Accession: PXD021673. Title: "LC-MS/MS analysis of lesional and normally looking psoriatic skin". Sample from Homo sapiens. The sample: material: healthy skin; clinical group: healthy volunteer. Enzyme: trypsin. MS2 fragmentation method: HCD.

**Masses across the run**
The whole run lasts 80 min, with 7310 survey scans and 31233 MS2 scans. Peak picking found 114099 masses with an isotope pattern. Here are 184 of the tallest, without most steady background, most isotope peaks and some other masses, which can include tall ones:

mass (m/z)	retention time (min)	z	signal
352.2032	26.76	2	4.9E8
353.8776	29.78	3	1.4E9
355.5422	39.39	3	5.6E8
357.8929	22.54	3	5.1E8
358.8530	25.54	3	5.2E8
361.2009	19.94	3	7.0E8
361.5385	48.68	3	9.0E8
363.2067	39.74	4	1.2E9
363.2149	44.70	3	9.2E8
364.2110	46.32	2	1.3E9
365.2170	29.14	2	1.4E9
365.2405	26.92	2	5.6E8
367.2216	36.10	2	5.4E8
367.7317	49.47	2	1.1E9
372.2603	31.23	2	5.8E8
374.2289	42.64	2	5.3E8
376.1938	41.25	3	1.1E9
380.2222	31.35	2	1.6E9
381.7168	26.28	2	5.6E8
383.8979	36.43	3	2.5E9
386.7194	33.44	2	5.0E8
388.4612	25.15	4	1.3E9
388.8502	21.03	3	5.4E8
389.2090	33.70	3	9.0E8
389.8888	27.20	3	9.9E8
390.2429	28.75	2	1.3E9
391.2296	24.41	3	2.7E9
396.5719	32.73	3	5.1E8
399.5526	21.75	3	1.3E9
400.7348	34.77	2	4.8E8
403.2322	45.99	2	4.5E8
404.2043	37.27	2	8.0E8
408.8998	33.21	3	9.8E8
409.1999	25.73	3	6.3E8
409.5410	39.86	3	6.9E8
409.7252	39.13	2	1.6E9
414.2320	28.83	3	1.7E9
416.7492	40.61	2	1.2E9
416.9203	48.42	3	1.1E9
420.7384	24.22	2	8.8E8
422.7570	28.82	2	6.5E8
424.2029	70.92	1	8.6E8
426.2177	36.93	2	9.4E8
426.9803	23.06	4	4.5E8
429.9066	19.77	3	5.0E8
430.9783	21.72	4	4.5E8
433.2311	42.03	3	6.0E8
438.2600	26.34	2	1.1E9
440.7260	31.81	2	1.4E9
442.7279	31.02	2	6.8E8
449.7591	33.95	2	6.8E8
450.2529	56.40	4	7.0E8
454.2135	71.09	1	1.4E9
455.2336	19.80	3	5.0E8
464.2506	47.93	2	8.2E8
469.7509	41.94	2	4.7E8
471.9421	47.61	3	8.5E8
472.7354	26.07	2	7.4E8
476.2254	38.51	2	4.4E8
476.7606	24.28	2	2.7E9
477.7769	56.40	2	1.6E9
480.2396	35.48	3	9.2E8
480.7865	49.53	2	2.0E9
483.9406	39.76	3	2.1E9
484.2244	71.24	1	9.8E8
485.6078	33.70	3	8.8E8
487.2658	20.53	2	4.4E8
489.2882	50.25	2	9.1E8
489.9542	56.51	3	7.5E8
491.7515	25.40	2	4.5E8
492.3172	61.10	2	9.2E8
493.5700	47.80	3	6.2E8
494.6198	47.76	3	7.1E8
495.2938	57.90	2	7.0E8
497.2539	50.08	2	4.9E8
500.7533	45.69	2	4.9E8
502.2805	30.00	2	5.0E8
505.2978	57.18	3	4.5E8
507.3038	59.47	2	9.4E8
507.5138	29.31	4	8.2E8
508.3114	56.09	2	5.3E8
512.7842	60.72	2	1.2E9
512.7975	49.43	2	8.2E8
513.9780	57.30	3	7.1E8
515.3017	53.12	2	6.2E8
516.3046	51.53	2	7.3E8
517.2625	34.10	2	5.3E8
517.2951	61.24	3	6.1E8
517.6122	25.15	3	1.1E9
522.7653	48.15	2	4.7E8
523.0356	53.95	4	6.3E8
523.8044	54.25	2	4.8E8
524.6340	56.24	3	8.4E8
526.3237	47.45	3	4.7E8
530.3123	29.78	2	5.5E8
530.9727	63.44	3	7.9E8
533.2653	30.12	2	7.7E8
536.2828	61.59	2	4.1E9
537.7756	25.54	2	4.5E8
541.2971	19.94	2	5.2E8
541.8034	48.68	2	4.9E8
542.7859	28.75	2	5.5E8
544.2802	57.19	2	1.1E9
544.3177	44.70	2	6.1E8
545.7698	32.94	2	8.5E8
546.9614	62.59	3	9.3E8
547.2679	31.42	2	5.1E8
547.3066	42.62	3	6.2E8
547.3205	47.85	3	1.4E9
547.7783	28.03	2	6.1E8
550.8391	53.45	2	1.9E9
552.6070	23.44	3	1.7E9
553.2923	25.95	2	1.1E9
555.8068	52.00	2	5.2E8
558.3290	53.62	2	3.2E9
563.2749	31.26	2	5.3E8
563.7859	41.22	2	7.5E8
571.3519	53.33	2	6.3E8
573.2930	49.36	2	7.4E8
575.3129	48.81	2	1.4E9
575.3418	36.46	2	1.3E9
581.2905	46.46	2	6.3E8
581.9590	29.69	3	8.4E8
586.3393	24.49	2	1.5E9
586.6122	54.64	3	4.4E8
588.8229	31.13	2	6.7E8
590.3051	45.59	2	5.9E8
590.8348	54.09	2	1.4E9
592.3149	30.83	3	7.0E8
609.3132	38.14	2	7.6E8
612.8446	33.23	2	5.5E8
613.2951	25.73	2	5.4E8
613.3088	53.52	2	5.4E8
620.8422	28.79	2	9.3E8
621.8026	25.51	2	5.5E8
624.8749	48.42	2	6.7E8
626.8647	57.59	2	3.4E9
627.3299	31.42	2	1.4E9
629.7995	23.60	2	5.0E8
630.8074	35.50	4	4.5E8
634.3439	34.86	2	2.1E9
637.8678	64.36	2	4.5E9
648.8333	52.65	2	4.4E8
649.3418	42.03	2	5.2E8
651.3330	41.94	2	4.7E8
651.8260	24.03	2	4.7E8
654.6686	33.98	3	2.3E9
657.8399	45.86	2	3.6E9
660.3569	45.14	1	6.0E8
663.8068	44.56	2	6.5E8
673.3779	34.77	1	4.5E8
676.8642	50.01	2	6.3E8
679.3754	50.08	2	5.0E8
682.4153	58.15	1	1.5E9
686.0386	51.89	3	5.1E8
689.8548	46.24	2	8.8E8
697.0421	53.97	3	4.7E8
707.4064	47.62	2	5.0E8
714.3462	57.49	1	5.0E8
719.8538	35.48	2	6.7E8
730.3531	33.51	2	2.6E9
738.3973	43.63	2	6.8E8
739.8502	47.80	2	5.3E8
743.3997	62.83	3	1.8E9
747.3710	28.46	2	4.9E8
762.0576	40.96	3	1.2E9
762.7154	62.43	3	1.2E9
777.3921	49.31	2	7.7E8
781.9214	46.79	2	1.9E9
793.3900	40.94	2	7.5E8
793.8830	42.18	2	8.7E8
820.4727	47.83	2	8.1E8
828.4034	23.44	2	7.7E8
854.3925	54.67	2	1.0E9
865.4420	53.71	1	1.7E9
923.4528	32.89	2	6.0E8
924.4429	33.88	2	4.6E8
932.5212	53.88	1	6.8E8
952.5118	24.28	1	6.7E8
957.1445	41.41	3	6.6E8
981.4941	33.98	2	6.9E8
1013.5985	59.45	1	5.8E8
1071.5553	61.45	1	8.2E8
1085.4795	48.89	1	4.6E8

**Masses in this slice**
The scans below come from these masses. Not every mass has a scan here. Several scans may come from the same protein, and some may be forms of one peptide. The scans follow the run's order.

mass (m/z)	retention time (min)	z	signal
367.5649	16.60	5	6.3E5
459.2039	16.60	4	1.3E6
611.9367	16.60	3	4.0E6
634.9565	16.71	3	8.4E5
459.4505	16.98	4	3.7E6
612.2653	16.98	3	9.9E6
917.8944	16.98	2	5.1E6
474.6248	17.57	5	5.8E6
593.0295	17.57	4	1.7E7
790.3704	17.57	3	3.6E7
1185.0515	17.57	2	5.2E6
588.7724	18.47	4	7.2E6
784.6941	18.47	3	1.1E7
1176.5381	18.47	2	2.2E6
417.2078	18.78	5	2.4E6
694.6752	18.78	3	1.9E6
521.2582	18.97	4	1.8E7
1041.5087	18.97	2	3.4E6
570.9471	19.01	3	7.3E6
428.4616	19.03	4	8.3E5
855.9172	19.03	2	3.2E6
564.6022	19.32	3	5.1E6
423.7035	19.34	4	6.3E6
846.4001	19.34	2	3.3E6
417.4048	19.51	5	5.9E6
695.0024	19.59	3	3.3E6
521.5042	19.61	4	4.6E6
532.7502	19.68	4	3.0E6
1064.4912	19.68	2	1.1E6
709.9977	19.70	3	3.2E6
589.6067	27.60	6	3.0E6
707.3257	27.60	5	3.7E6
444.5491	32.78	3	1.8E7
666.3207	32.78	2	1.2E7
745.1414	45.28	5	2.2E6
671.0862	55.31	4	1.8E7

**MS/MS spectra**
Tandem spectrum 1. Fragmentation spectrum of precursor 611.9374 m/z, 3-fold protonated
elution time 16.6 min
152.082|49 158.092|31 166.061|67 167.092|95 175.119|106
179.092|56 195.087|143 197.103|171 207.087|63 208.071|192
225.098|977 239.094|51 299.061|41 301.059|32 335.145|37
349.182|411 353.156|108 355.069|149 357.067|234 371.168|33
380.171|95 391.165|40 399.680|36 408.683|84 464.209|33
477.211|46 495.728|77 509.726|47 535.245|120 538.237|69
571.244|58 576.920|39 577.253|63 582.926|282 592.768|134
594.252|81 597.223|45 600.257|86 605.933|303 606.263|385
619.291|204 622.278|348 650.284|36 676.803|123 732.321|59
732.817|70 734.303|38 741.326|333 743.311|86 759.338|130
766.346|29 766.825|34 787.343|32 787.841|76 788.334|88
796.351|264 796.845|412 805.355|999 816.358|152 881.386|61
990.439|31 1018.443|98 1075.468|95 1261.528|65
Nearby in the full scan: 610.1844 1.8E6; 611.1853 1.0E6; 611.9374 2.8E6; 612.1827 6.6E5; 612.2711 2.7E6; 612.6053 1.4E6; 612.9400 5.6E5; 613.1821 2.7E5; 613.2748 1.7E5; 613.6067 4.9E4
Proposed peptide: SHQEDRAGHGHSADSSR - confident
Assigned peaks: 158.092 (y1-17), 167.092 (internal-GH-28), 175.119 (y1), 195.087 (internal-GH), 197.103 (a2), 207.087 (b2-18), 225.098 (b2), 335.145 (b3-18), 349.182 (y3), 353.156 (b3), 371.168 (y7-18^2+), 380.171 (y7^2+), 399.680 (y8-18^2+), 408.683 (y8^2+), 464.209 (y4), 477.211 (y9^2+), 509.726 (b9^2+), 535.245 (y5), 538.237 (b10^2+), 582.926 (y16^3+), 597.223 (b5), 605.933 (p-18^3+), 606.263 (p-17^3+), 619.291 (y12^2+), 622.278 (y6), 650.284 (b12^2+), 676.803 (y13^2+), 732.321 (y14-18^2+), 732.817 (y14-17^2+), 734.303 (b14-18^2+), 741.326 (y14^2+), 743.311 (b14^2+), 759.338 (y7), 796.351 (y15-18^2+), 796.845 (y15-17^2+), 805.355 (y15^2+), 816.358 (y8), 881.386 (b8), 1018.443 (b9), 1075.468 (b10)

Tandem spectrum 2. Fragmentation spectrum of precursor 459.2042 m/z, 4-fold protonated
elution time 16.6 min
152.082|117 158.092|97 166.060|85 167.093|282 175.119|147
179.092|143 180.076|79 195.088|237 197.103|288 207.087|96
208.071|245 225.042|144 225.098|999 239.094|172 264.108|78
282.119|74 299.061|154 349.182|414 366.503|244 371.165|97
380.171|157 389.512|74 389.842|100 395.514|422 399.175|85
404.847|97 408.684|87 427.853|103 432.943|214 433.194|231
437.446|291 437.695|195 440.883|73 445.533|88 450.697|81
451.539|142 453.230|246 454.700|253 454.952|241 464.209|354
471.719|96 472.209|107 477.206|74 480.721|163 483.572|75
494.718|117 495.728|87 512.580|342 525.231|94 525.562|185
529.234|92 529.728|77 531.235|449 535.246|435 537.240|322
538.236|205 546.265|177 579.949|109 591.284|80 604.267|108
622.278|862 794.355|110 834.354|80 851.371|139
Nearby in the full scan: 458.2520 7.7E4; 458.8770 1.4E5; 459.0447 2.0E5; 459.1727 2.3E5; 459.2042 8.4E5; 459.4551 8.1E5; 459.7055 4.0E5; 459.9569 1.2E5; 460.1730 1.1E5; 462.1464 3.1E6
The same neutral mass as scan 1, in a different charge state and at about the same time. The peaks in common include scan 1's b10^2+, y1, y3, y4, y5, y6, y7^2+ and y8^2+.
Proposed peptide: SHQEDRAGHGHSADSSR - confident
Assigned peaks: 158.092 (y1-17), 167.093 (internal-GH-28), 175.119 (y1), 195.088 (internal-GH), 197.103 (a2), 207.087 (b2-18), 225.098 (b2), 264.108 (internal-GHS-18), 282.119 (internal-GHS), 349.182 (y3), 371.165 (y7-18^2+), 380.171 (y7^2+), 404.847 (b11^3+), 408.684 (y8^2+), 437.446 (y16^4+), 437.695 (y16^4+ M+1), 451.539 (y13^3+), 454.700 (p-18^4+), 454.952 (p-17^4+), 464.209 (y4), 529.234 (b10-18^2+), 535.246 (y5), 537.240 (y15^3+), 538.236 (b10^2+), 604.267 (y6-18), 622.278 (y6)

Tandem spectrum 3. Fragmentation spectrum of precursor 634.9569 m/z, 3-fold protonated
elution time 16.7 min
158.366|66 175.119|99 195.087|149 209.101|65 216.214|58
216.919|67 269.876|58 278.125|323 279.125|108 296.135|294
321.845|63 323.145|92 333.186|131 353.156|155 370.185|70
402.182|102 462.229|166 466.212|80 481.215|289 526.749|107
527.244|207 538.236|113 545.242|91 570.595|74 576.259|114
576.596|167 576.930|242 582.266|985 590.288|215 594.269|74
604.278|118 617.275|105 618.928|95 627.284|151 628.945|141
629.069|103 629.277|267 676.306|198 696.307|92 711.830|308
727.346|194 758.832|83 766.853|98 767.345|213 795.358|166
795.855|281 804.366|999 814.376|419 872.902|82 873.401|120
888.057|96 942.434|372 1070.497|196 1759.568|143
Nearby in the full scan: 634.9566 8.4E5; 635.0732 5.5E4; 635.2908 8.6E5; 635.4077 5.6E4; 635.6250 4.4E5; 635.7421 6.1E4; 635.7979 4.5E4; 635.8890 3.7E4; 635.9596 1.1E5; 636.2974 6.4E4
Proposed peptide: SAHGQAGSHQQSHQESAR - confident
Assigned peaks: 175.119 (y1), 195.087 (internal-HG), 209.101 (internal-AH), 278.125 (b3-18), 296.135 (b3), 323.145 (internal-HGQ), 333.186 (y3), 353.156 (b4), 462.229 (y4), 481.215 (b5), 526.749 (y9-18^2+), 527.244 (y9-17^2+), 545.242 (b11^2+), 582.266 (y16^3+), 590.288 (y5), 604.278 (y10^2+), 628.945 (p-18^3+), 629.277 (p-17^3+), 676.306 (y12^2+), 696.307 (b8), 711.830 (y13^2+), 727.346 (y6), 766.853 (y14-18^2+), 767.345 (y14-17^2+), 795.358 (y15-18^2+), 795.855 (y15-17^2+), 804.366 (y15^2+), 814.376 (y7), 872.902 (y16^2+), 873.401 (y16^2+ M+1), 942.434 (y8), 1070.497 (y9)

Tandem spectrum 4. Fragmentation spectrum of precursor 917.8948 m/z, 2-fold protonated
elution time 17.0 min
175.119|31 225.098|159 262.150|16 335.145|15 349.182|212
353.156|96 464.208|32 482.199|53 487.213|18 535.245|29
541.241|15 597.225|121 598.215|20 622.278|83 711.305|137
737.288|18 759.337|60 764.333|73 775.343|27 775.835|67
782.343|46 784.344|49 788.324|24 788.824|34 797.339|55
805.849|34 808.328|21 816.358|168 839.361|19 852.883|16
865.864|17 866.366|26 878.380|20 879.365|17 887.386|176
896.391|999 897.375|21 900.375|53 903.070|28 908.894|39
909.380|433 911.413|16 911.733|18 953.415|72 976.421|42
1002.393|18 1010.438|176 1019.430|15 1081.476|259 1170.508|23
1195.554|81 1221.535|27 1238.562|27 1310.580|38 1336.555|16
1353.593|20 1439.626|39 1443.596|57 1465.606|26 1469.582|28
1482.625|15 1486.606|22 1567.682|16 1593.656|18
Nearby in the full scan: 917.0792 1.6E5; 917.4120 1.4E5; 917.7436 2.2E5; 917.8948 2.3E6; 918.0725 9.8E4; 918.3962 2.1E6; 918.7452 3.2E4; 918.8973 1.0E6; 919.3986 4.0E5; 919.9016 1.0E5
Against scan 1, this peptide measures about 0.98 Da heavier. Shared peaks include that scan's b5, y1, y3, y4, y5, y6, y7 and y8. Moved by the same mass, divided by the ion's charge: scan 1's b9 to 1019.430, y15^2+ to 805.849.
Proposed peptide: SHQEDR(+0.98)AGHGHSADSSR - probable
Assigned peaks: 175.119 (y1), 225.098 (b2), 262.150 (y2), 335.145 (b3-18), 349.182 (y3), 353.156 (b3), 464.208 (y4), 482.199 (b4), 535.245 (y5), 541.241 (y11^2+), 597.225 (b5), 622.278 (y6), 737.288 (b6-17), 759.337 (y7), 797.339 (y15-17^2+), 805.849 (y15^2+), 808.328 (b7-17), 816.358 (y8), 865.864 (y16-17^2+), 866.366 (y16-17^2+ M+1), 908.894 (p-18^2+), 909.380 (p-17^2+), 953.415 (y9), 1002.393 (b9-17), 1010.438 (y10), 1019.430 (b9), 1081.476 (y11), 1221.535 (y12-17), 1238.562 (y12), 1336.555 (y13-17), 1353.593 (y13), 1465.606 (y14-17), 1469.582 (b14-17), 1482.625 (y14), 1486.606 (b14), 1593.656 (y15-17)

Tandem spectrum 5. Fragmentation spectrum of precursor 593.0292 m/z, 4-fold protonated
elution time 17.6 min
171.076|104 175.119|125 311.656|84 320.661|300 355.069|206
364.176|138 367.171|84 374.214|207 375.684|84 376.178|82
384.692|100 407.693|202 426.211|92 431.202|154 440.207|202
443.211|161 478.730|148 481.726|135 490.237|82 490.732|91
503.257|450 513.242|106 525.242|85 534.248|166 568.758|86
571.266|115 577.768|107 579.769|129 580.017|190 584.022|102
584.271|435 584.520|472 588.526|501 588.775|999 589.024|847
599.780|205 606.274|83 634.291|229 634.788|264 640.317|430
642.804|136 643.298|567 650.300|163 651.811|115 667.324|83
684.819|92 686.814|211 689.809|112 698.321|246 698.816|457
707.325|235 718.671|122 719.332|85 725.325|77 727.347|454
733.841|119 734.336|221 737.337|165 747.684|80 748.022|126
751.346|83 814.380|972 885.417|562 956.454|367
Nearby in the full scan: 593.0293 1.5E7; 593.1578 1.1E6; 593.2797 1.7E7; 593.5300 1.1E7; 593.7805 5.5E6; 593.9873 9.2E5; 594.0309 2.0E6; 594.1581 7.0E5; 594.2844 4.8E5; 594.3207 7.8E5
Proposed peptide: QSGTRHTQTSSGGQAASSHEQAR - confident
Assigned peaks: 175.119 (y1), 311.656 (y5-18^2+), 320.661 (y5^2+), 364.176 (y6^2+), 367.171 (internal-HTQ), 374.214 (y3), 375.684 (b7-18^2+), 376.178 (b7-17^2+), 384.692 (b7^2+), 407.693 (y7^2+), 440.207 (b8-17^2+), 443.211 (y8^2+), 478.730 (y9^2+), 490.237 (b9-18^2+), 490.732 (b9-17^2+), 503.257 (y4), 513.242 (b5-17), 534.248 (b10-17^2+), 571.266 (y11^2+), 577.768 (b11-17^2+), 588.526 (p-18^4+), 588.775 (p-17^4+), 589.024 (p-17^4+ M+1), 599.780 (y12^2+), 606.274 (b12-17^2+), 634.291 (b13-18^2+), 634.788 (b13-17^2+), 640.317 (y5), 643.298 (b13^2+), 650.300 (b6-17), 667.324 (b6), 686.814 (y14^2+), 698.321 (b14-18^2+), 698.816 (b14-17^2+), 707.325 (b14^2+), 718.671 (y21^3+), 727.347 (y6), 733.841 (b15-18^2+), 734.336 (b15-17^2+), 737.337 (y15^2+), 747.684 (y22^3+), 748.022 (y22^3+ M+1), 751.346 (b7-17), 814.380 (y7), 885.417 (y8), 956.454 (y9)

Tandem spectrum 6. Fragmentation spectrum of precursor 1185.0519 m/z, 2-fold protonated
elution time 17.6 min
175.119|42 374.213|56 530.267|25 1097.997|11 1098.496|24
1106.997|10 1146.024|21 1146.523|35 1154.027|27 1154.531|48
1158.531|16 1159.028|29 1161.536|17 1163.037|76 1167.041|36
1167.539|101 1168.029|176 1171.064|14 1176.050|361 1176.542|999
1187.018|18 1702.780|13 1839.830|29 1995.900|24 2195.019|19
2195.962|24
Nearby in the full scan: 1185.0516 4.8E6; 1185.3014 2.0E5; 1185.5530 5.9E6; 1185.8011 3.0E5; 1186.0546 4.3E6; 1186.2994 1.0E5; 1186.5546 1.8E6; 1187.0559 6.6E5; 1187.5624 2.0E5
Proposed peptide: QSGTRHTQTSSGGQAASSHEQAR - possible
Assigned peaks: 175.119 (y1), 374.213 (y3), 530.267 (b5), 1097.997 (b22^2+), 1098.496 (b22^2+ M+1), 1154.531 (b11-17), 1176.050 (p-18^2+), 1176.542 (p-17^2+), 1702.780 (y17), 1839.830 (y18), 1995.900 (b20), 2195.019 (b22)

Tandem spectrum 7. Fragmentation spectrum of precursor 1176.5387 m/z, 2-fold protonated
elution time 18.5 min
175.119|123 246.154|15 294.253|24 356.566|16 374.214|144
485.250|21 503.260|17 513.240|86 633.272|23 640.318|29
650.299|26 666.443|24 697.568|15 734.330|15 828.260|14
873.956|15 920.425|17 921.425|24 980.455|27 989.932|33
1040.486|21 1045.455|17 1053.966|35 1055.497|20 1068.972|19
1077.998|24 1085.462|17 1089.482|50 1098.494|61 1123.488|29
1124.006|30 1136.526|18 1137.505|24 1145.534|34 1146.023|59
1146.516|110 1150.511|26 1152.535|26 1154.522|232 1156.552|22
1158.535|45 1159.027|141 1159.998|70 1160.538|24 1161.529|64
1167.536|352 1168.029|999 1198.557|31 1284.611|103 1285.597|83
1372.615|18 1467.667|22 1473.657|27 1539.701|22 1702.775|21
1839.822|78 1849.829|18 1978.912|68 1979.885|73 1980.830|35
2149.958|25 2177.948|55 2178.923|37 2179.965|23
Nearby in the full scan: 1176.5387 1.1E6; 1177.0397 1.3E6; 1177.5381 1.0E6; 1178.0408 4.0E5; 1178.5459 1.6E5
Compared with scan 5, this peptide measures about 17.02 Da lighter. The peaks in common include that scan's y1, y3, y4 and y5. Moved by the same mass: scan 5's b6 to 650.299.
Proposed peptide: (-17.03)-QSGTRHTQTSSGGQAASSHEQAR - confident
Assigned peaks: 175.119 (y1), 246.154 (y2), 374.214 (y3), 485.250 (y4-18), 503.260 (y4), 513.240 (b5), 633.272 (b6-17), 640.318 (y5), 650.299 (b6), 734.330 (b15^2+), 920.425 (y18^2+), 980.455 (b9), 989.932 (b20^2+), 1040.486 (y20-17^2+), 1045.455 (b21-17^2+), 1053.966 (b21^2+), 1068.972 (y21-17^2+), 1089.482 (b22^2+), 1136.526 (b11-18), 1137.505 (b11-17), 1154.522 (b11), 1167.536 (p-18^2+), 1168.029 (p-17^2+), 1198.557 (y12), 1285.597 (y13), 1372.615 (y14), 1467.667 (b15), 1473.657 (y15), 1702.775 (y17), 1839.822 (y18), 1849.829 (b19), 1978.912 (y19-17), 2149.958 (a22), 2177.948 (b22)

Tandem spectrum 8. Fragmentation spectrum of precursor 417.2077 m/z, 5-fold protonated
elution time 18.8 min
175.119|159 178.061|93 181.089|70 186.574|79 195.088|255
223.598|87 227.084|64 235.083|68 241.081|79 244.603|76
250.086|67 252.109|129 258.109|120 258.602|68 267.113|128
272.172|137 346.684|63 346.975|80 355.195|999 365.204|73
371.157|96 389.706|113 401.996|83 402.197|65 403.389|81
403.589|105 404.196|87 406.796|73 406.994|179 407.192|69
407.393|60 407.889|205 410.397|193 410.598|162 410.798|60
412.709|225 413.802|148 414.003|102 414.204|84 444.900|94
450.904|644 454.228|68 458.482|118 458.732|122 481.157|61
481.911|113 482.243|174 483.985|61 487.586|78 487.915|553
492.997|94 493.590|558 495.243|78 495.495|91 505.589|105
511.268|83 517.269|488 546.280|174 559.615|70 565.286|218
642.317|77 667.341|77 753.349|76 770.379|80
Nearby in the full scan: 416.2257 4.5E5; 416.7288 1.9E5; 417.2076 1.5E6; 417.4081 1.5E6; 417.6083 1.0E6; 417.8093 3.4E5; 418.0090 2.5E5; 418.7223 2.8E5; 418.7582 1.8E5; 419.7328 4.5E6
Proposed peptide: NHHGSAQEQLRDGSRHPR - confident
Assigned peaks: 175.119 (y1), 186.574 (b3-17^2+), 195.088 (b3^2+), 223.598 (b4^2+), 235.083 (b2-17), 252.109 (b2), 258.109 (b5-18^2+), 258.602 (b5-17^2+), 267.113 (b5^2+), 272.172 (y2), 346.684 (y6-17^2+), 355.195 (y6^2+), 365.204 (y9^3+), 371.157 (b3-18), 404.196 (y7-17^2+), 407.889 (y10^3+), 412.709 (y7^2+), 413.802 (p-17^5+), 414.003 (p-17^5+ M+1), 414.204 (p-17^5+ M+2), 450.904 (y11^3+), 482.243 (y8-17^2+), 493.590 (y12^3+), 517.269 (y13^3+), 546.280 (y14^3+), 565.286 (y15^3+), 667.341 (y11-17^2+)

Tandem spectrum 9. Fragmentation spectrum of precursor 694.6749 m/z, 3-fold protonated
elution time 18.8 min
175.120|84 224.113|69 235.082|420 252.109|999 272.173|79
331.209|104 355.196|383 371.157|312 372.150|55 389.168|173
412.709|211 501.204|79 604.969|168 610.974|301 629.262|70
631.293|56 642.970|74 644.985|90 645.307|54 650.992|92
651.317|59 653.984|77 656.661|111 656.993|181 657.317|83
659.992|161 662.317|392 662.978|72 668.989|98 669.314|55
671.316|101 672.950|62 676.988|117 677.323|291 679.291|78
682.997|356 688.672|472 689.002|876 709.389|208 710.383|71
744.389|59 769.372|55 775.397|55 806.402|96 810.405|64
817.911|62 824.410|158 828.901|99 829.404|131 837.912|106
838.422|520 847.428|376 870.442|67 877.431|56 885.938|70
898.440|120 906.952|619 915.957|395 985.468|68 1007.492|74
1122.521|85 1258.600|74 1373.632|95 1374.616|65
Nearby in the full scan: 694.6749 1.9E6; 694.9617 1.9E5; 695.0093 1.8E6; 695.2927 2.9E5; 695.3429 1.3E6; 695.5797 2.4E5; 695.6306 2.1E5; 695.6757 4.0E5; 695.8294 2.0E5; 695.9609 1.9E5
The same neutral mass as scan 8, in a different charge state and at about the same time. Recurring here: that scan's b2, y1, y2, y6^2+ and y7^2+.
Proposed peptide: NHHGSAQEQLRDGSRHPR - probable
Assigned peaks: 175.120 (y1), 224.113 (a2), 235.082 (b2-17), 252.109 (b2), 272.173 (y2), 355.196 (y6^2+), 371.157 (b3-18), 389.168 (b3), 412.709 (y7^2+), 610.974 (y16^3+), 656.661 (y17^3+), 656.993 (y17^3+ M+1), 688.672 (p-18^3+), 689.002 (p-17^3+), 709.389 (y6), 775.397 (y13^2+), 806.402 (y7-18), 810.405 (y14-17^2+), 824.410 (y7), 838.422 (y15-18^2+), 847.428 (y15^2+), 906.952 (y16-18^2+), 915.957 (y16^2+), 1258.600 (b11), 1373.632 (b12)

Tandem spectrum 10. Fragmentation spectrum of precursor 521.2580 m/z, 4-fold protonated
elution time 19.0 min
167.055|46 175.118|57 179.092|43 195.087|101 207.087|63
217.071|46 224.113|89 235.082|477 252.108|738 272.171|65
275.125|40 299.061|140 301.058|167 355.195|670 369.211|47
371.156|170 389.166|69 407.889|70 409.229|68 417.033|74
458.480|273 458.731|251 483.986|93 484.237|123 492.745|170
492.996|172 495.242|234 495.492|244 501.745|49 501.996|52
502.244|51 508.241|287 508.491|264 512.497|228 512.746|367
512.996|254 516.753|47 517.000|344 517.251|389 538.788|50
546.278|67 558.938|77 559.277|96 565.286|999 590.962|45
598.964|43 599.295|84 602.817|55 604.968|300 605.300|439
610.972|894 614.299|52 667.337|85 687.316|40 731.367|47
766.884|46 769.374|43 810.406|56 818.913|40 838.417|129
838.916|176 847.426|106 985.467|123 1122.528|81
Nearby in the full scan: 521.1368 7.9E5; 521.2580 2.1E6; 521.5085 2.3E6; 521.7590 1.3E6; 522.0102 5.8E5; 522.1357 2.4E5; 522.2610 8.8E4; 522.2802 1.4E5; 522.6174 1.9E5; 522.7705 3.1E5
Same neutral mass as scan 9, in a different charge state and at about the same time. Shared peaks include scan 9's b2, b3, y1, y2, y6^2+, y15^2+ and y16^3+.
Proposed peptide: NHHGSAQEQLRDGSRHPR - probable
Assigned peaks: 175.118 (y1), 195.087 (b3^2+), 224.113 (a2), 235.082 (b2-17), 252.108 (b2), 272.171 (y2), 275.125 (internal-HH), 355.195 (y6^2+), 371.156 (b3-18), 389.166 (b3), 407.889 (y10^3+), 409.229 (y3), 458.480 (y16^4+), 458.731 (y16^4+ M+1), 492.745 (y17^4+), 492.996 (y17^4+ M+1), 516.753 (p-18^4+), 517.000 (p-17^4+), 517.251 (p-17^4+ M+1), 538.788 (y9-17^2+), 546.278 (y14^3+), 565.286 (y15^3+), 602.817 (y10-17^2+), 610.972 (y16^3+), 667.337 (y11-17^2+), 687.316 (b12^2+), 731.367 (y12-17^2+), 766.884 (y13-17^2+), 810.406 (y14-17^2+), 818.913 (y14^2+), 838.417 (y15-18^2+), 838.916 (y15-17^2+), 847.426 (y15^2+)

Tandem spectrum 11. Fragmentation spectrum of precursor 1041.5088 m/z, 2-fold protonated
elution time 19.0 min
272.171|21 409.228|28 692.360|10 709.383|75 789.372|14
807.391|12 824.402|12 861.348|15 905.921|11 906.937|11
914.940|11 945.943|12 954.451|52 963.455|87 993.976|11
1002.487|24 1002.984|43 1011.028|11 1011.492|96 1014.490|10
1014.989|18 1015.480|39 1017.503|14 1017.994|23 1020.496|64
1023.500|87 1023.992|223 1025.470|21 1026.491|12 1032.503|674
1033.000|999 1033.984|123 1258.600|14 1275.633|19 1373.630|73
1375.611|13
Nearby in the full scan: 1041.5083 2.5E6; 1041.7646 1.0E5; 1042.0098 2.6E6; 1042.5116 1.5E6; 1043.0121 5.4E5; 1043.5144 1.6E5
The same neutral mass as scan 9, at another charge and at about the same time. The peaks in common include scan 9's b11, b12, y2, y6 and y7.
Proposed peptide: NHHGSAQEQLRDGSRHPR - probable
Assigned peaks: 272.171 (y2), 409.228 (y3), 692.360 (y6-17), 709.383 (y6), 807.391 (y7-17), 824.402 (y7), 861.348 (b8), 905.921 (b16^2+), 906.937 (y16-18^2+), 945.943 (b17-17^2+), 954.451 (b17^2+), 1032.503 (p-18^2+), 1033.000 (p-17^2+), 1258.600 (b11), 1373.630 (b12)

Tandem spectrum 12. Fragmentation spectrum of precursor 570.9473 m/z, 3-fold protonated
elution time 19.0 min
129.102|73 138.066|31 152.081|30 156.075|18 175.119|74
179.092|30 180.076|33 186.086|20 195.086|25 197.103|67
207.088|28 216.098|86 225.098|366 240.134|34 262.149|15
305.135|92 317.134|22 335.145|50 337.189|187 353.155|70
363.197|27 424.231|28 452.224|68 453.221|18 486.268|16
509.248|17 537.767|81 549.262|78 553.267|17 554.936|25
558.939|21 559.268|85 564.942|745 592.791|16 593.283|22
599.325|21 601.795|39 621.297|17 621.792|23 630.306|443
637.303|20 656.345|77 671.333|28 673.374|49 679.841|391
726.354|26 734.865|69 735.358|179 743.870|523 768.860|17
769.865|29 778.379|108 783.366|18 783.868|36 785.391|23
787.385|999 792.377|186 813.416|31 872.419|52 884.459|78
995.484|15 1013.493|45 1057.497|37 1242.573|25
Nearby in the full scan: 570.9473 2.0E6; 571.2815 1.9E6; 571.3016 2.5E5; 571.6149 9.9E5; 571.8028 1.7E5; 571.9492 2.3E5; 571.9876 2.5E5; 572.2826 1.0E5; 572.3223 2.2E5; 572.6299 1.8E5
Proposed peptide: HSQVGQGQSEGPRTSR - confident
Assigned peaks: 175.119 (y1), 186.086 (internal-GQ), 197.103 (a2), 207.088 (b2-18), 216.098 (internal-SQ), 225.098 (b2), 262.149 (y2), 335.145 (b3-18), 337.189 (y6^2+), 353.155 (b3), 363.197 (y3), 424.231 (a4), 452.224 (b4), 509.248 (b5), 537.767 (y10^2+), 564.942 (p-18^3+), 592.791 (y11-18^2+), 593.283 (y11-17^2+), 599.325 (y5-17), 601.795 (y11^2+), 621.297 (y12-18^2+), 621.792 (y12-17^2+), 630.306 (y12^2+), 637.303 (b6), 656.345 (y6-17), 671.333 (y13-17^2+), 673.374 (y6), 679.841 (y13^2+), 734.865 (y14-18^2+), 735.358 (y14-17^2+), 743.870 (y14^2+), 768.860 (b15^2+), 778.379 (y15-18^2+), 785.391 (y7-17), 787.385 (y15^2+), 872.419 (y8-17), 1057.497 (y10-17), 1242.573 (y12-17)

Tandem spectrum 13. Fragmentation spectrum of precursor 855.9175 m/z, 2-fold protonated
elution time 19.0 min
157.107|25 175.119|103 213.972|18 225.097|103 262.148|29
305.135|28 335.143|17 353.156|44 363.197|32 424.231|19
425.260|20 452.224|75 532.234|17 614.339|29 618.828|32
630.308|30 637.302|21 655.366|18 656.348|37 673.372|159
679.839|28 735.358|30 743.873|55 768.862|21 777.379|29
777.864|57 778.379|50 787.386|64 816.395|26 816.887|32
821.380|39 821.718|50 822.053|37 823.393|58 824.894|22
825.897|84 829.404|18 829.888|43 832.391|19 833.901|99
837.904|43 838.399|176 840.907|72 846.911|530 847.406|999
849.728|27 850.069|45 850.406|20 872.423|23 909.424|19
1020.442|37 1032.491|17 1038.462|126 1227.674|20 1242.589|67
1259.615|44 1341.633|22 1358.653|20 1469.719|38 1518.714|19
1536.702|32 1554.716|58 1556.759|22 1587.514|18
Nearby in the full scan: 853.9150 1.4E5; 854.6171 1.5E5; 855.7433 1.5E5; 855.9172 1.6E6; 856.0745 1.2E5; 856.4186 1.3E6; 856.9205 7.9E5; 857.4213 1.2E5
Same neutral mass as scan 12, in a different charge state and at about the same time. The peaks in common include scan 12's y1, y2, y3, y6, y12^2+, y13^2+, y14^2+ and y15^2+.
Proposed peptide: HSQVGQGQSEGPRTSR - confident
Assigned peaks: 157.107 (y1-18), 175.119 (y1), 225.097 (b2), 262.148 (y2), 335.143 (b3-18), 353.156 (b3), 363.197 (y3), 424.231 (a4), 452.224 (b4), 630.308 (y12^2+), 637.302 (b6), 655.366 (y6-18), 656.348 (y6-17), 673.372 (y6), 679.839 (y13^2+), 735.358 (y14-17^2+), 743.873 (y14^2+), 768.862 (b15^2+), 778.379 (y15-18^2+), 787.386 (y15^2+), 846.911 (p-18^2+), 847.406 (p-17^2+), 872.423 (y8-17), 909.424 (b9), 1020.442 (b10-18), 1038.462 (b10), 1242.589 (y12-17), 1259.615 (y12), 1341.633 (y13-17), 1358.653 (y13), 1469.719 (y14-17), 1518.714 (b15-18), 1536.702 (b15), 1556.759 (y15-17)

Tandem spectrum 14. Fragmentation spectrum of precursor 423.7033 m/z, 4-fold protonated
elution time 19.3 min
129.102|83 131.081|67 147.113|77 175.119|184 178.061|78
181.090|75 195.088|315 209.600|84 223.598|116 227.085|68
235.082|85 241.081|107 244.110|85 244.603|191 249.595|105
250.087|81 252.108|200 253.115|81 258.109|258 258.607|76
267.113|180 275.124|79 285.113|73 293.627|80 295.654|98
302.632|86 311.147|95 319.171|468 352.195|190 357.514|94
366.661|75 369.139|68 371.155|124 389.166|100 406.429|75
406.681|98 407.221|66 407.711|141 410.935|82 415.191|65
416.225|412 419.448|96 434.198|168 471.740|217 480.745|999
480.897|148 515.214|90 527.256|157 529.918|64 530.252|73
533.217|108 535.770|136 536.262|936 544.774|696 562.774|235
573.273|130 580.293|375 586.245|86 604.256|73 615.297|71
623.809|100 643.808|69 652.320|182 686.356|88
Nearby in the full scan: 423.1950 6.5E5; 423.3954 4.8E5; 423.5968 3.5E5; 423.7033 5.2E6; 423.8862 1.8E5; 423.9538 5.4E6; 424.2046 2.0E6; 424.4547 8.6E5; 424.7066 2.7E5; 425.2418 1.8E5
Compared with scan 8, this peptide measures about 390.22 Da lighter. Shared peaks include that scan's b2, b3^2+, b4^2+, b5^2+ and y1.
Proposed peptide: NHHGSAQEQLRDGSR - confident
Assigned peaks: 175.119 (y1), 195.088 (b3^2+), 223.598 (b4^2+), 235.082 (b2-17), 252.108 (b2), 258.109 (b5-18^2+), 267.113 (b5^2+), 275.124 (internal-HH), 293.627 (b6-18^2+), 295.654 (y5^2+), 302.632 (b6^2+), 319.171 (y3), 352.195 (y6^2+), 366.661 (b7^2+), 371.155 (b3-18), 389.166 (b3), 407.221 (y7-18^2+), 407.711 (y7-17^2+), 416.225 (y7^2+), 419.448 (p-17^4+), 434.198 (y4), 471.740 (y8-18^2+), 480.745 (y8^2+), 480.897 (y13^3+), 515.214 (b5-18), 533.217 (b5), 535.770 (y9-18^2+), 536.262 (y9-17^2+), 544.774 (y9^2+), 573.273 (y5-17), 580.293 (y10^2+), 586.245 (b6-18), 604.256 (b6), 615.297 (y11-17^2+), 623.809 (y11^2+), 643.808 (y12-17^2+), 652.320 (y12^2+), 686.356 (y6-17)

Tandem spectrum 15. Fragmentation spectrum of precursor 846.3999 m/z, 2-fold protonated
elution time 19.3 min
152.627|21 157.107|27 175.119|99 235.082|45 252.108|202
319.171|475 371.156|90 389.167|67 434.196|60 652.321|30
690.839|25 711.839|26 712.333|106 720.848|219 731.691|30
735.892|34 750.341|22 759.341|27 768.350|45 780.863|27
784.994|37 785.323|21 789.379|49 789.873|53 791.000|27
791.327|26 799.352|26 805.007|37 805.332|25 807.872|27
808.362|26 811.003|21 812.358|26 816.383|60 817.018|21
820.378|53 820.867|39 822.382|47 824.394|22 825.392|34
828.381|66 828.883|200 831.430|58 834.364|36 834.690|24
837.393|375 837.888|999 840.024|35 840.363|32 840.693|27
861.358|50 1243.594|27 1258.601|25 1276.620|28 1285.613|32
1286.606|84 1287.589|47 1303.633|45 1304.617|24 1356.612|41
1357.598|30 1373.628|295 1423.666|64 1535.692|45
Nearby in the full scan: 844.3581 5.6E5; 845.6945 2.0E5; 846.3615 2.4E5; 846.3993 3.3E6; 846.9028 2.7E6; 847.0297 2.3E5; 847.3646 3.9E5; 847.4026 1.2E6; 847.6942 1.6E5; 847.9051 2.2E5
Same neutral mass as scan 14, at another charge and at about the same time. The peaks in common include that scan's b2, b3, y1, y3, y4 and y12^2+.
Proposed peptide: NHHGSAQEQLRDGSR - confident
Assigned peaks: 157.107 (y1-18), 175.119 (y1), 235.082 (b2-17), 252.108 (b2), 319.171 (y3), 371.156 (b3-18), 389.167 (b3), 434.196 (y4), 652.321 (y12^2+), 711.839 (y13-18^2+), 712.333 (y13-17^2+), 720.848 (y13^2+), 750.341 (b14-18^2+), 759.341 (b14^2+), 780.863 (y14-17^2+), 789.379 (y14^2+), 837.393 (p-18^2+), 837.888 (p-17^2+), 861.358 (b8), 1258.601 (b11), 1285.613 (y12-18), 1286.606 (y12-17), 1303.633 (y12), 1356.612 (b12-17), 1373.628 (b12), 1423.666 (y13-17)

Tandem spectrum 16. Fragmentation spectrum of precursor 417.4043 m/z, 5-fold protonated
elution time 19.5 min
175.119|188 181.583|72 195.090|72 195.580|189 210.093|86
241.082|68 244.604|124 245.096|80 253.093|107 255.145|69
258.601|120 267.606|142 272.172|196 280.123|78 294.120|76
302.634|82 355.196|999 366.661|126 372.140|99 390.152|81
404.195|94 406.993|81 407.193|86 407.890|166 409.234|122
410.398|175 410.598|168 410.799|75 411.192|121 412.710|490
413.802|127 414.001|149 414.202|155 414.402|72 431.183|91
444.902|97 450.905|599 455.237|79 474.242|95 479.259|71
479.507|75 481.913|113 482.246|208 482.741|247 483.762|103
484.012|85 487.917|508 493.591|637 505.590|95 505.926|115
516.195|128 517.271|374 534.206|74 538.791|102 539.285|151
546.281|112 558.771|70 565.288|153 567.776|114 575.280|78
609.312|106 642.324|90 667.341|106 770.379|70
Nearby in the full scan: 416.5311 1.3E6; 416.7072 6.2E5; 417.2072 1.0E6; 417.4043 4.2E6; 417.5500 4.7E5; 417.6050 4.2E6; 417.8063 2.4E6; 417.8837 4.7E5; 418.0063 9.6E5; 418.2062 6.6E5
Relative to scan 10, this peptide measures about 0.98 Da heavier. Recurring here: scan 10's y1, y2, y3, y6^2+, y10^3+, y14^3+ and y15^3+. Moved by the same mass, divided by the ion's charge: scan 10's b2 to 253.093, b3 to 390.152, b3^2+ to 195.580.
Proposed peptide: N(+0.98)HHGSAQEQLRDGSRHPR - confident
Assigned peaks: 175.119 (y1), 195.580 (b3^2+), 253.093 (b2), 255.145 (y2-17), 258.601 (b5-18^2+), 267.606 (b5^2+), 272.172 (y2), 294.120 (b6-18^2+), 355.196 (y6^2+), 372.140 (b3-18), 390.152 (b3), 404.195 (y7-17^2+), 407.890 (y10^3+), 409.234 (y3), 412.710 (y7^2+), 413.802 (p-18^5+), 414.001 (p-17^5+), 414.202 (p-17^5+ M+1), 414.402 (p-17^5+ M+2), 450.905 (y11^3+), 482.246 (y8-17^2+), 493.591 (y12^3+), 516.195 (b5-18), 517.271 (y13^3+), 534.206 (b5), 538.791 (y9-17^2+), 546.281 (y14^3+), 565.288 (y15^3+), 667.341 (y11-17^2+)

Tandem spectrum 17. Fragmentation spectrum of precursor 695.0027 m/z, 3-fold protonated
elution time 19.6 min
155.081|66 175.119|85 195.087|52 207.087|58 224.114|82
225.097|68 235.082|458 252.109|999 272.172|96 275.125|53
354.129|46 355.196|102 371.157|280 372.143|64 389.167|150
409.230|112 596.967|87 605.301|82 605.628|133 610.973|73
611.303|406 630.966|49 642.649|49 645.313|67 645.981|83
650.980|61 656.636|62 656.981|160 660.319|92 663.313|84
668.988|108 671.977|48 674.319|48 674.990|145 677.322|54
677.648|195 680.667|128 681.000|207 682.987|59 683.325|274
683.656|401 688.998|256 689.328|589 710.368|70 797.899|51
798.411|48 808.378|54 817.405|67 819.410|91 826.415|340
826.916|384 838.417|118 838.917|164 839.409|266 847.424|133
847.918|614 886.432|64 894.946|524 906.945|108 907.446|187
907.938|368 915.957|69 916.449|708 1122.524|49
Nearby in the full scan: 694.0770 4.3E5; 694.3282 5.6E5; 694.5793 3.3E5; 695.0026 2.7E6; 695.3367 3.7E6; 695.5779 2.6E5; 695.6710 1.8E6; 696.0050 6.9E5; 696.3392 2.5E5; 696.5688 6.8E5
Proposed peptide: NHHGSAQEQLRDGSR(+0.98)HPR - possible / NHHGSAQEQ(+0.98)LRDGSRHPR - unlikely / NHHGSAQEQLR(+0.98)DGSRHPR - unlikely / NHHGSAQ(+0.98)EQLRDGSRHPR - unlikely
Localization is not certain.
Assigned peaks under the best match: 175.119 (y1), 195.087 (b3^2+), 224.114 (a2), 235.082 (b2-17), 252.109 (b2), 272.172 (y2), 275.125 (internal-HH), 371.157 (b3-18), 372.143 (b3-17), 389.167 (b3), 409.230 (y3), 611.303 (y16^3+), 688.998 (p-18^3+), 689.328 (p-17^3+), 710.368 (y6), 819.410 (y14^2+), 838.917 (y15-18^2+), 839.409 (y15-17^2+), 847.918 (y15^2+), 907.446 (y16-18^2+), 907.938 (y16-17^2+), 916.449 (y16^2+)

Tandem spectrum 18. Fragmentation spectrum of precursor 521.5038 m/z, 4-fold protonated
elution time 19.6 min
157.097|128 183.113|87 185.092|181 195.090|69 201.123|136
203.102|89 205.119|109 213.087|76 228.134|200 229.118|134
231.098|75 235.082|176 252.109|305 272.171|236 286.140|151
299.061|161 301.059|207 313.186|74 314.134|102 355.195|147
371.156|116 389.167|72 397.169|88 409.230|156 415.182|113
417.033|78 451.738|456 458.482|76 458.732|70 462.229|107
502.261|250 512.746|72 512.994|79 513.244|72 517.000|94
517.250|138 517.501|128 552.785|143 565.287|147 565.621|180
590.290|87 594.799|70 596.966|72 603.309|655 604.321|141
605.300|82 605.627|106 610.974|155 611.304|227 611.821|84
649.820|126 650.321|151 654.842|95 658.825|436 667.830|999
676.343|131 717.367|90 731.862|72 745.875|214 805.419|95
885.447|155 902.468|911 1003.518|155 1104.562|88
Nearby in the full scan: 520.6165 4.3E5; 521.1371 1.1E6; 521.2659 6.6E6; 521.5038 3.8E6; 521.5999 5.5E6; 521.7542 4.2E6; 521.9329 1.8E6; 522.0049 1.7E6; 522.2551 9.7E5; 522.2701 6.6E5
Proposed peptide: NHHGSAQEQ(+0.98)LRDGSRHPR - unlikely / NHHGSAQEQLR(+0.98)DGSRHPR - unlikely / NHHGSAQEQLRDGSR(+0.98)HPR - unlikely
Localization is not certain.
Assigned peaks under the best match: 195.090 (b3^2+), 205.119 (y3^2+), 235.082 (b2-17), 252.109 (b2), 272.171 (y2), 355.195 (y6^2+), 371.156 (b3-18), 389.167 (b3), 409.230 (y3), 517.000 (p-18^4+), 517.250 (p-17^4+), 517.501 (p-17^4+ M+1), 565.621 (y15^3+), 603.309 (y10-17^2+), 611.304 (y16^3+), 611.821 (y10^2+), 667.830 (y11-17^2+), 676.343 (y11^2+), 731.862 (y12-17^2+)

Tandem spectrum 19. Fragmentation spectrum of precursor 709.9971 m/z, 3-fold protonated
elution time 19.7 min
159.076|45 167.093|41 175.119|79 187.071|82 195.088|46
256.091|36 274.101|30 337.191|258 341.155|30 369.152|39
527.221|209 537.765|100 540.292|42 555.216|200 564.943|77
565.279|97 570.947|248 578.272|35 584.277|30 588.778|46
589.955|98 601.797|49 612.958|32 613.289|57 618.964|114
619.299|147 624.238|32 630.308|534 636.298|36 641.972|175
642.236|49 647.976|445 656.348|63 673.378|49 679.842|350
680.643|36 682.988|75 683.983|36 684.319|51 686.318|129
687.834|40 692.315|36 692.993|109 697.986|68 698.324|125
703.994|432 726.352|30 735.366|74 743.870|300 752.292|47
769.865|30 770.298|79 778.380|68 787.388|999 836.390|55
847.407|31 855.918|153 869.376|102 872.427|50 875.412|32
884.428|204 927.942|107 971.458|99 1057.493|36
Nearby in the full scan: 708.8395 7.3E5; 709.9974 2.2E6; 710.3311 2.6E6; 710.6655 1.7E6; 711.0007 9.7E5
Compared with scan 13, the neutral mass is about 417.15 Da heavier. Shared peaks include that scan's y1, y6, y12^2+, y13^2+, y14^2+ and y15^2+. Shifted by that mass: scan 13's b4 to 869.376 (b9 here).
Proposed peptide: ADSSGHSQVGQGQSEGPRTSR - confident
Assigned peaks: 159.076 (a2), 167.093 (internal-GH-28), 175.119 (y1), 187.071 (b2), 195.088 (internal-GH), 256.091 (b3-18), 274.101 (b3), 337.191 (y6^2+), 369.152 (internal-SSGH), 527.221 (a6), 537.765 (y10^2+), 555.216 (b6), 601.797 (y11^2+), 618.964 (y18^3+), 619.299 (y18^3+ M+1), 624.238 (b7-18), 630.308 (y12^2+), 647.976 (y19^3+), 656.348 (y6-17), 673.378 (y6), 679.842 (y13^2+), 686.318 (y20^3+), 703.994 (p-18^3+), 743.870 (y14^2+), 752.292 (b8-18), 778.380 (y15-18^2+), 787.388 (y15^2+), 847.407 (y16-17^2+), 855.918 (y16^2+), 869.376 (b9), 872.427 (y8-17), 884.428 (y17^2+), 927.942 (y18^2+), 971.458 (y19^2+), 1057.493 (y10-17)

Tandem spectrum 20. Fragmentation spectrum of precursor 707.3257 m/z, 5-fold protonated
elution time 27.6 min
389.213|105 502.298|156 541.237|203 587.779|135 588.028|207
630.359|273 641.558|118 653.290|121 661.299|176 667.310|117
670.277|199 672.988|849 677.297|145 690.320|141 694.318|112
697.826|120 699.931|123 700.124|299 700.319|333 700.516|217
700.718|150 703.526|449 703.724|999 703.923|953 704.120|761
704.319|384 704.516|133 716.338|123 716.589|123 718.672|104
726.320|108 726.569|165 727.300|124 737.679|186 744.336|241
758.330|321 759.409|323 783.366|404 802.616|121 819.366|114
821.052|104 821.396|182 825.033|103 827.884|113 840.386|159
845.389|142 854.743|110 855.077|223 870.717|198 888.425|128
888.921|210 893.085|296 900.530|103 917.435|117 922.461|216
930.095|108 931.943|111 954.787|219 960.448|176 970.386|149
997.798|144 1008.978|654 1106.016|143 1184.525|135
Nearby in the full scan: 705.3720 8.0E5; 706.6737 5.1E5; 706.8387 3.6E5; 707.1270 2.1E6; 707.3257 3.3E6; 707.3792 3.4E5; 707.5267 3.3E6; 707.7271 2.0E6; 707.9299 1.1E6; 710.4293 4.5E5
Proposed peptide: HSTSQEGQDTIHGHPGSSSGGRQGSHYEQLVDR via the M+1 peak - confident
Assigned peaks: 389.213 (y3), 502.298 (y4), 541.237 (b5), 630.359 (y5), 661.299 (b12^2+), 670.277 (b6), 672.988 (y19^3+), 703.526 (p-18^5+), 703.724 (p-17^5+), 703.923 (p-17^5+ M+1), 704.120 (p-17^5+ M+2), 704.319 (p-17^5+ M+3), 718.672 (y20^3+), 727.300 (b7), 737.679 (y21^3+), 758.330 (b14^2+), 783.366 (y22^3+), 821.052 (y23^3+), 825.033 (b25^3+), 854.743 (y24^3+), 855.077 (y24^3+ M+1), 870.717 (b26^3+), 888.425 (y16^2+), 888.921 (y16^2+ M+1), 893.085 (y25^3+), 922.461 (y7), 931.943 (y17^2+), 954.787 (y27^3+), 960.448 (y18^2+), 970.386 (b9), 997.798 (y28^3+), 1008.978 (y19^2+), 1106.016 (y21^2+), 1184.525 (b11)

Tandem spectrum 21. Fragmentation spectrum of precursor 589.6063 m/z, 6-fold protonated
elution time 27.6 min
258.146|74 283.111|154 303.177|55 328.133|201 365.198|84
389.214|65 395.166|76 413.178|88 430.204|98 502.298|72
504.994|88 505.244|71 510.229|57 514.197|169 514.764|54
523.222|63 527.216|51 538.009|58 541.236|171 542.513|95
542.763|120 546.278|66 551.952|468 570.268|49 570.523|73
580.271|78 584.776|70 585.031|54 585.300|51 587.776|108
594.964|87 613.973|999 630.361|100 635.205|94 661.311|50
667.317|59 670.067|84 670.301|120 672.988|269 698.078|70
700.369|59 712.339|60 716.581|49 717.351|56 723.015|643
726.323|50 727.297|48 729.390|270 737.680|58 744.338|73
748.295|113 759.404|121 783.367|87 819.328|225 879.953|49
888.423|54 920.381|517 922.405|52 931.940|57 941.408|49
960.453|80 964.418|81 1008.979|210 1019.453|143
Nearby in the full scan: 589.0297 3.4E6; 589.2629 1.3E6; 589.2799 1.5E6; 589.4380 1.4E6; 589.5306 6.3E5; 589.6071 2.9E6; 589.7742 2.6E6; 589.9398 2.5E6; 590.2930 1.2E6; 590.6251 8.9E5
Proposed peptide: HSTSQEGQDTIHGHPGSSSGGRQGSHYEQLVDR via the M+1 peak - probable
Assigned peaks: 389.214 (y3), 395.166 (b4-18), 413.178 (b4), 502.298 (y4), 523.222 (b5-18), 527.216 (b10-18^2+), 541.236 (b5), 630.361 (y5), 672.988 (y19^3+), 727.297 (b7), 737.680 (y21^3+), 759.404 (y6), 783.367 (y22^3+), 888.423 (y16^2+), 922.405 (b18^2+), 931.940 (y17^2+), 960.453 (y18^2+), 1008.979 (y19^2+)

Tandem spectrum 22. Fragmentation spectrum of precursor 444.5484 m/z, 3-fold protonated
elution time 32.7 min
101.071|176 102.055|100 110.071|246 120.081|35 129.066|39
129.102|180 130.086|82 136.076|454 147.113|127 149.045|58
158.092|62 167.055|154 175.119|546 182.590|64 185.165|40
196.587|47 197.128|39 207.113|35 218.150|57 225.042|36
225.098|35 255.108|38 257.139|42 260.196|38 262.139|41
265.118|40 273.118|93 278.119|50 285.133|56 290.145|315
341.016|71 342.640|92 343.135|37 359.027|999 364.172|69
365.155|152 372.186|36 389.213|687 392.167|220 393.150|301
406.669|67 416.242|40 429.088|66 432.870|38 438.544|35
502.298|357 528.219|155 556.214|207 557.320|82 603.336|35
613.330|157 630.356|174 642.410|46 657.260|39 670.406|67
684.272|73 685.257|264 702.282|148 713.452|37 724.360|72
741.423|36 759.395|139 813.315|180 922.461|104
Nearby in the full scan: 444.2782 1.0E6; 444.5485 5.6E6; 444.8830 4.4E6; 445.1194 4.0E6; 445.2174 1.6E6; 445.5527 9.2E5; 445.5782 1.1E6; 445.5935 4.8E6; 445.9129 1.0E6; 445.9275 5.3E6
Proposed peptide: QGSHYEQLVDR - confident
Assigned peaks: 101.071 (a1), 102.055 (imm(E)), 110.071 (imm(H)), 136.076 (imm(Y)), 158.092 (a2), 175.119 (y1), 196.587 (b4-18^2+), 225.098 (internal-SH), 255.108 (b3-18), 273.118 (b3), 278.119 (b5-18^2+), 290.145 (y2), 342.640 (b6-18^2+), 343.135 (b6-17^2+), 372.186 (y3-17), 389.213 (y3), 392.167 (b4-18), 393.150 (b4-17), 406.669 (b7-18^2+), 438.544 (p-18^3+), 502.298 (y4), 556.214 (b5-17), 613.330 (y5-17), 630.356 (y5), 684.272 (b6-18), 685.257 (b6-17), 702.282 (b6), 759.395 (y6), 813.315 (b7-17), 922.461 (y7)

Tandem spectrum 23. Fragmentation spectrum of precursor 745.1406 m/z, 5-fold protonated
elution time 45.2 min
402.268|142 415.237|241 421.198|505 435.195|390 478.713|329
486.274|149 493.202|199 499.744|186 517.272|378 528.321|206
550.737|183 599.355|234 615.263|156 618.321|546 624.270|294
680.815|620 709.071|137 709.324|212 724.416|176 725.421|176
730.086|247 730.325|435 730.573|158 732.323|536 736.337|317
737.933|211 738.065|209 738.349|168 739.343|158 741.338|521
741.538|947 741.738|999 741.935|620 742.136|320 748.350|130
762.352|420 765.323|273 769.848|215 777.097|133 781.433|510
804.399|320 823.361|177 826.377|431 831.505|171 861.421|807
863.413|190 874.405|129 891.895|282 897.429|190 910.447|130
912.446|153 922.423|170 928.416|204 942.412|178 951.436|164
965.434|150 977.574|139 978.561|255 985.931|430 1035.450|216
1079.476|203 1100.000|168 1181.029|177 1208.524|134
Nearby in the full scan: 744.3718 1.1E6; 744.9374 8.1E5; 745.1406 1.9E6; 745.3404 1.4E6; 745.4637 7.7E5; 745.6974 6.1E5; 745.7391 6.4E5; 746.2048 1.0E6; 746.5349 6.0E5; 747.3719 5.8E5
Proposed peptide: GRSGETSGHSGSFLYQVSTHEQSESSHGWTGPSTR via the M+1 peak - confident
Assigned peaks: 435.195 (b9^2+), 478.713 (b10^2+), 499.744 (y9^2+), 517.272 (y5), 550.737 (b12^2+), 615.263 (b13-18^2+), 618.321 (y6), 624.270 (b13^2+), 680.815 (b14^2+), 732.323 (b8), 741.338 (p-18^5+), 741.538 (p-17^5+), 741.738 (p-17^5+ M+1), 741.935 (p-17^5+ M+2), 742.136 (p-17^5+ M+3), 762.352 (b15^2+), 804.399 (y7), 823.361 (y15^2+), 826.377 (b16^2+), 861.421 (y8), 874.405 (y23^3+), 891.895 (y16^2+), 922.423 (y25^3+), 942.412 (y17^2+), 951.436 (y26^3+), 985.931 (y18^2+), 1181.029 (y21^2+)

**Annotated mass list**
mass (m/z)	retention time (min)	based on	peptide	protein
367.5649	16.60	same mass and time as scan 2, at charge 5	SHQEDRAGHGHSADSSR	FLG
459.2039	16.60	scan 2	SHQEDRAGHGHSADSSR	FLG
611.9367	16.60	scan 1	SHQEDRAGHGHSADSSR	FLG
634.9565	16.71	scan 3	SAHGQAGSHQQSHQESAR	FLG
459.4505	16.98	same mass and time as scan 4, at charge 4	SHQEDR(+0.98)AGHGHSADSSR	FLG
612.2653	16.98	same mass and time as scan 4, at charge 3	SHQEDR(+0.98)AGHGHSADSSR	FLG
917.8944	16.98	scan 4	SHQEDR(+0.98)AGHGHSADSSR	FLG
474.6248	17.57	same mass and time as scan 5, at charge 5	QSGTRHTQTSSGGQAASSHEQAR	FLG
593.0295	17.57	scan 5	QSGTRHTQTSSGGQAASSHEQAR	FLG
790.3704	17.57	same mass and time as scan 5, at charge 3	QSGTRHTQTSSGGQAASSHEQAR	FLG
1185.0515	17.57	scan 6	QSGTRHTQTSSGGQAASSHEQAR (uncertain)	FLG, if the peptide is right
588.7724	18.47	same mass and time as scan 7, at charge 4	(-17.03)-QSGTRHTQTSSGGQAASSHEQAR	FLG
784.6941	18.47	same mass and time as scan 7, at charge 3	(-17.03)-QSGTRHTQTSSGGQAASSHEQAR	FLG
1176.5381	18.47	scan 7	(-17.03)-QSGTRHTQTSSGGQAASSHEQAR	FLG
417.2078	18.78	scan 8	NHHGSAQEQLRDGSRHPR	FLG
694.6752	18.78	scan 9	NHHGSAQEQLRDGSRHPR	FLG
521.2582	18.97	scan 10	NHHGSAQEQLRDGSRHPR	FLG
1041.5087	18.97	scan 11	NHHGSAQEQLRDGSRHPR	FLG
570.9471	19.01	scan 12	HSQVGQGQSEGPRTSR	FLG
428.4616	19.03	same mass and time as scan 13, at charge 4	HSQVGQGQSEGPRTSR	FLG
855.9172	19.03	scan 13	HSQVGQGQSEGPRTSR	FLG
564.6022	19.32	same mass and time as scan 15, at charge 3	NHHGSAQEQLRDGSR	FLG
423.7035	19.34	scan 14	NHHGSAQEQLRDGSR	FLG
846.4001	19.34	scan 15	NHHGSAQEQLRDGSR	FLG
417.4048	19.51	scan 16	N(+0.98)HHGSAQEQLRDGSRHPR	FLG
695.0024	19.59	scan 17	NHHGSAQEQLRDGSR(+0.98)HPR (site uncertain)	FLG
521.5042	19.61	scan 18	NHHGSAQEQ(+0.98)LRDGSRHPR (only a guess)	FLG, if the peptide is right
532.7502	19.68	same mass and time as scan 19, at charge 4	ADSSGHSQVGQGQSEGPRTSR	FLG
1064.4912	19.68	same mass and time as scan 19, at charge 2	ADSSGHSQVGQGQSEGPRTSR	FLG
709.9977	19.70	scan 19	ADSSGHSQVGQGQSEGPRTSR	FLG
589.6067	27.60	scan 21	HSTSQEGQDTIHGHPGSSSGGRQGSHYEQLVDR via the M+1 peak	FLG
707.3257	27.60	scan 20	HSTSQEGQDTIHGHPGSSSGGRQGSHYEQLVDR via the M+1 peak	FLG
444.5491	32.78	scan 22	QGSHYEQLVDR	FLG
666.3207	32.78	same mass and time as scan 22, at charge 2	QGSHYEQLVDR	FLG
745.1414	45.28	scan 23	GRSGETSGHSGSFLYQVSTHEQSESSHGWTGPSTR via the M+1 peak	FLG
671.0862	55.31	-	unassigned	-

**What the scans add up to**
- Scans 1, 2, 3, 4, 5, 7, 8, 9, 10, 11, 12, 13, 14, 15, 16, 17, 19, 20, 21, 22 and 23: 10 peptides of Filaggrin (FLG, P20930). These scans cover residues 2452-2484, 2541-2561, 2590-2647 and 2708-2760 of its 4061 residues. Scans 6 and 18 may belong here too.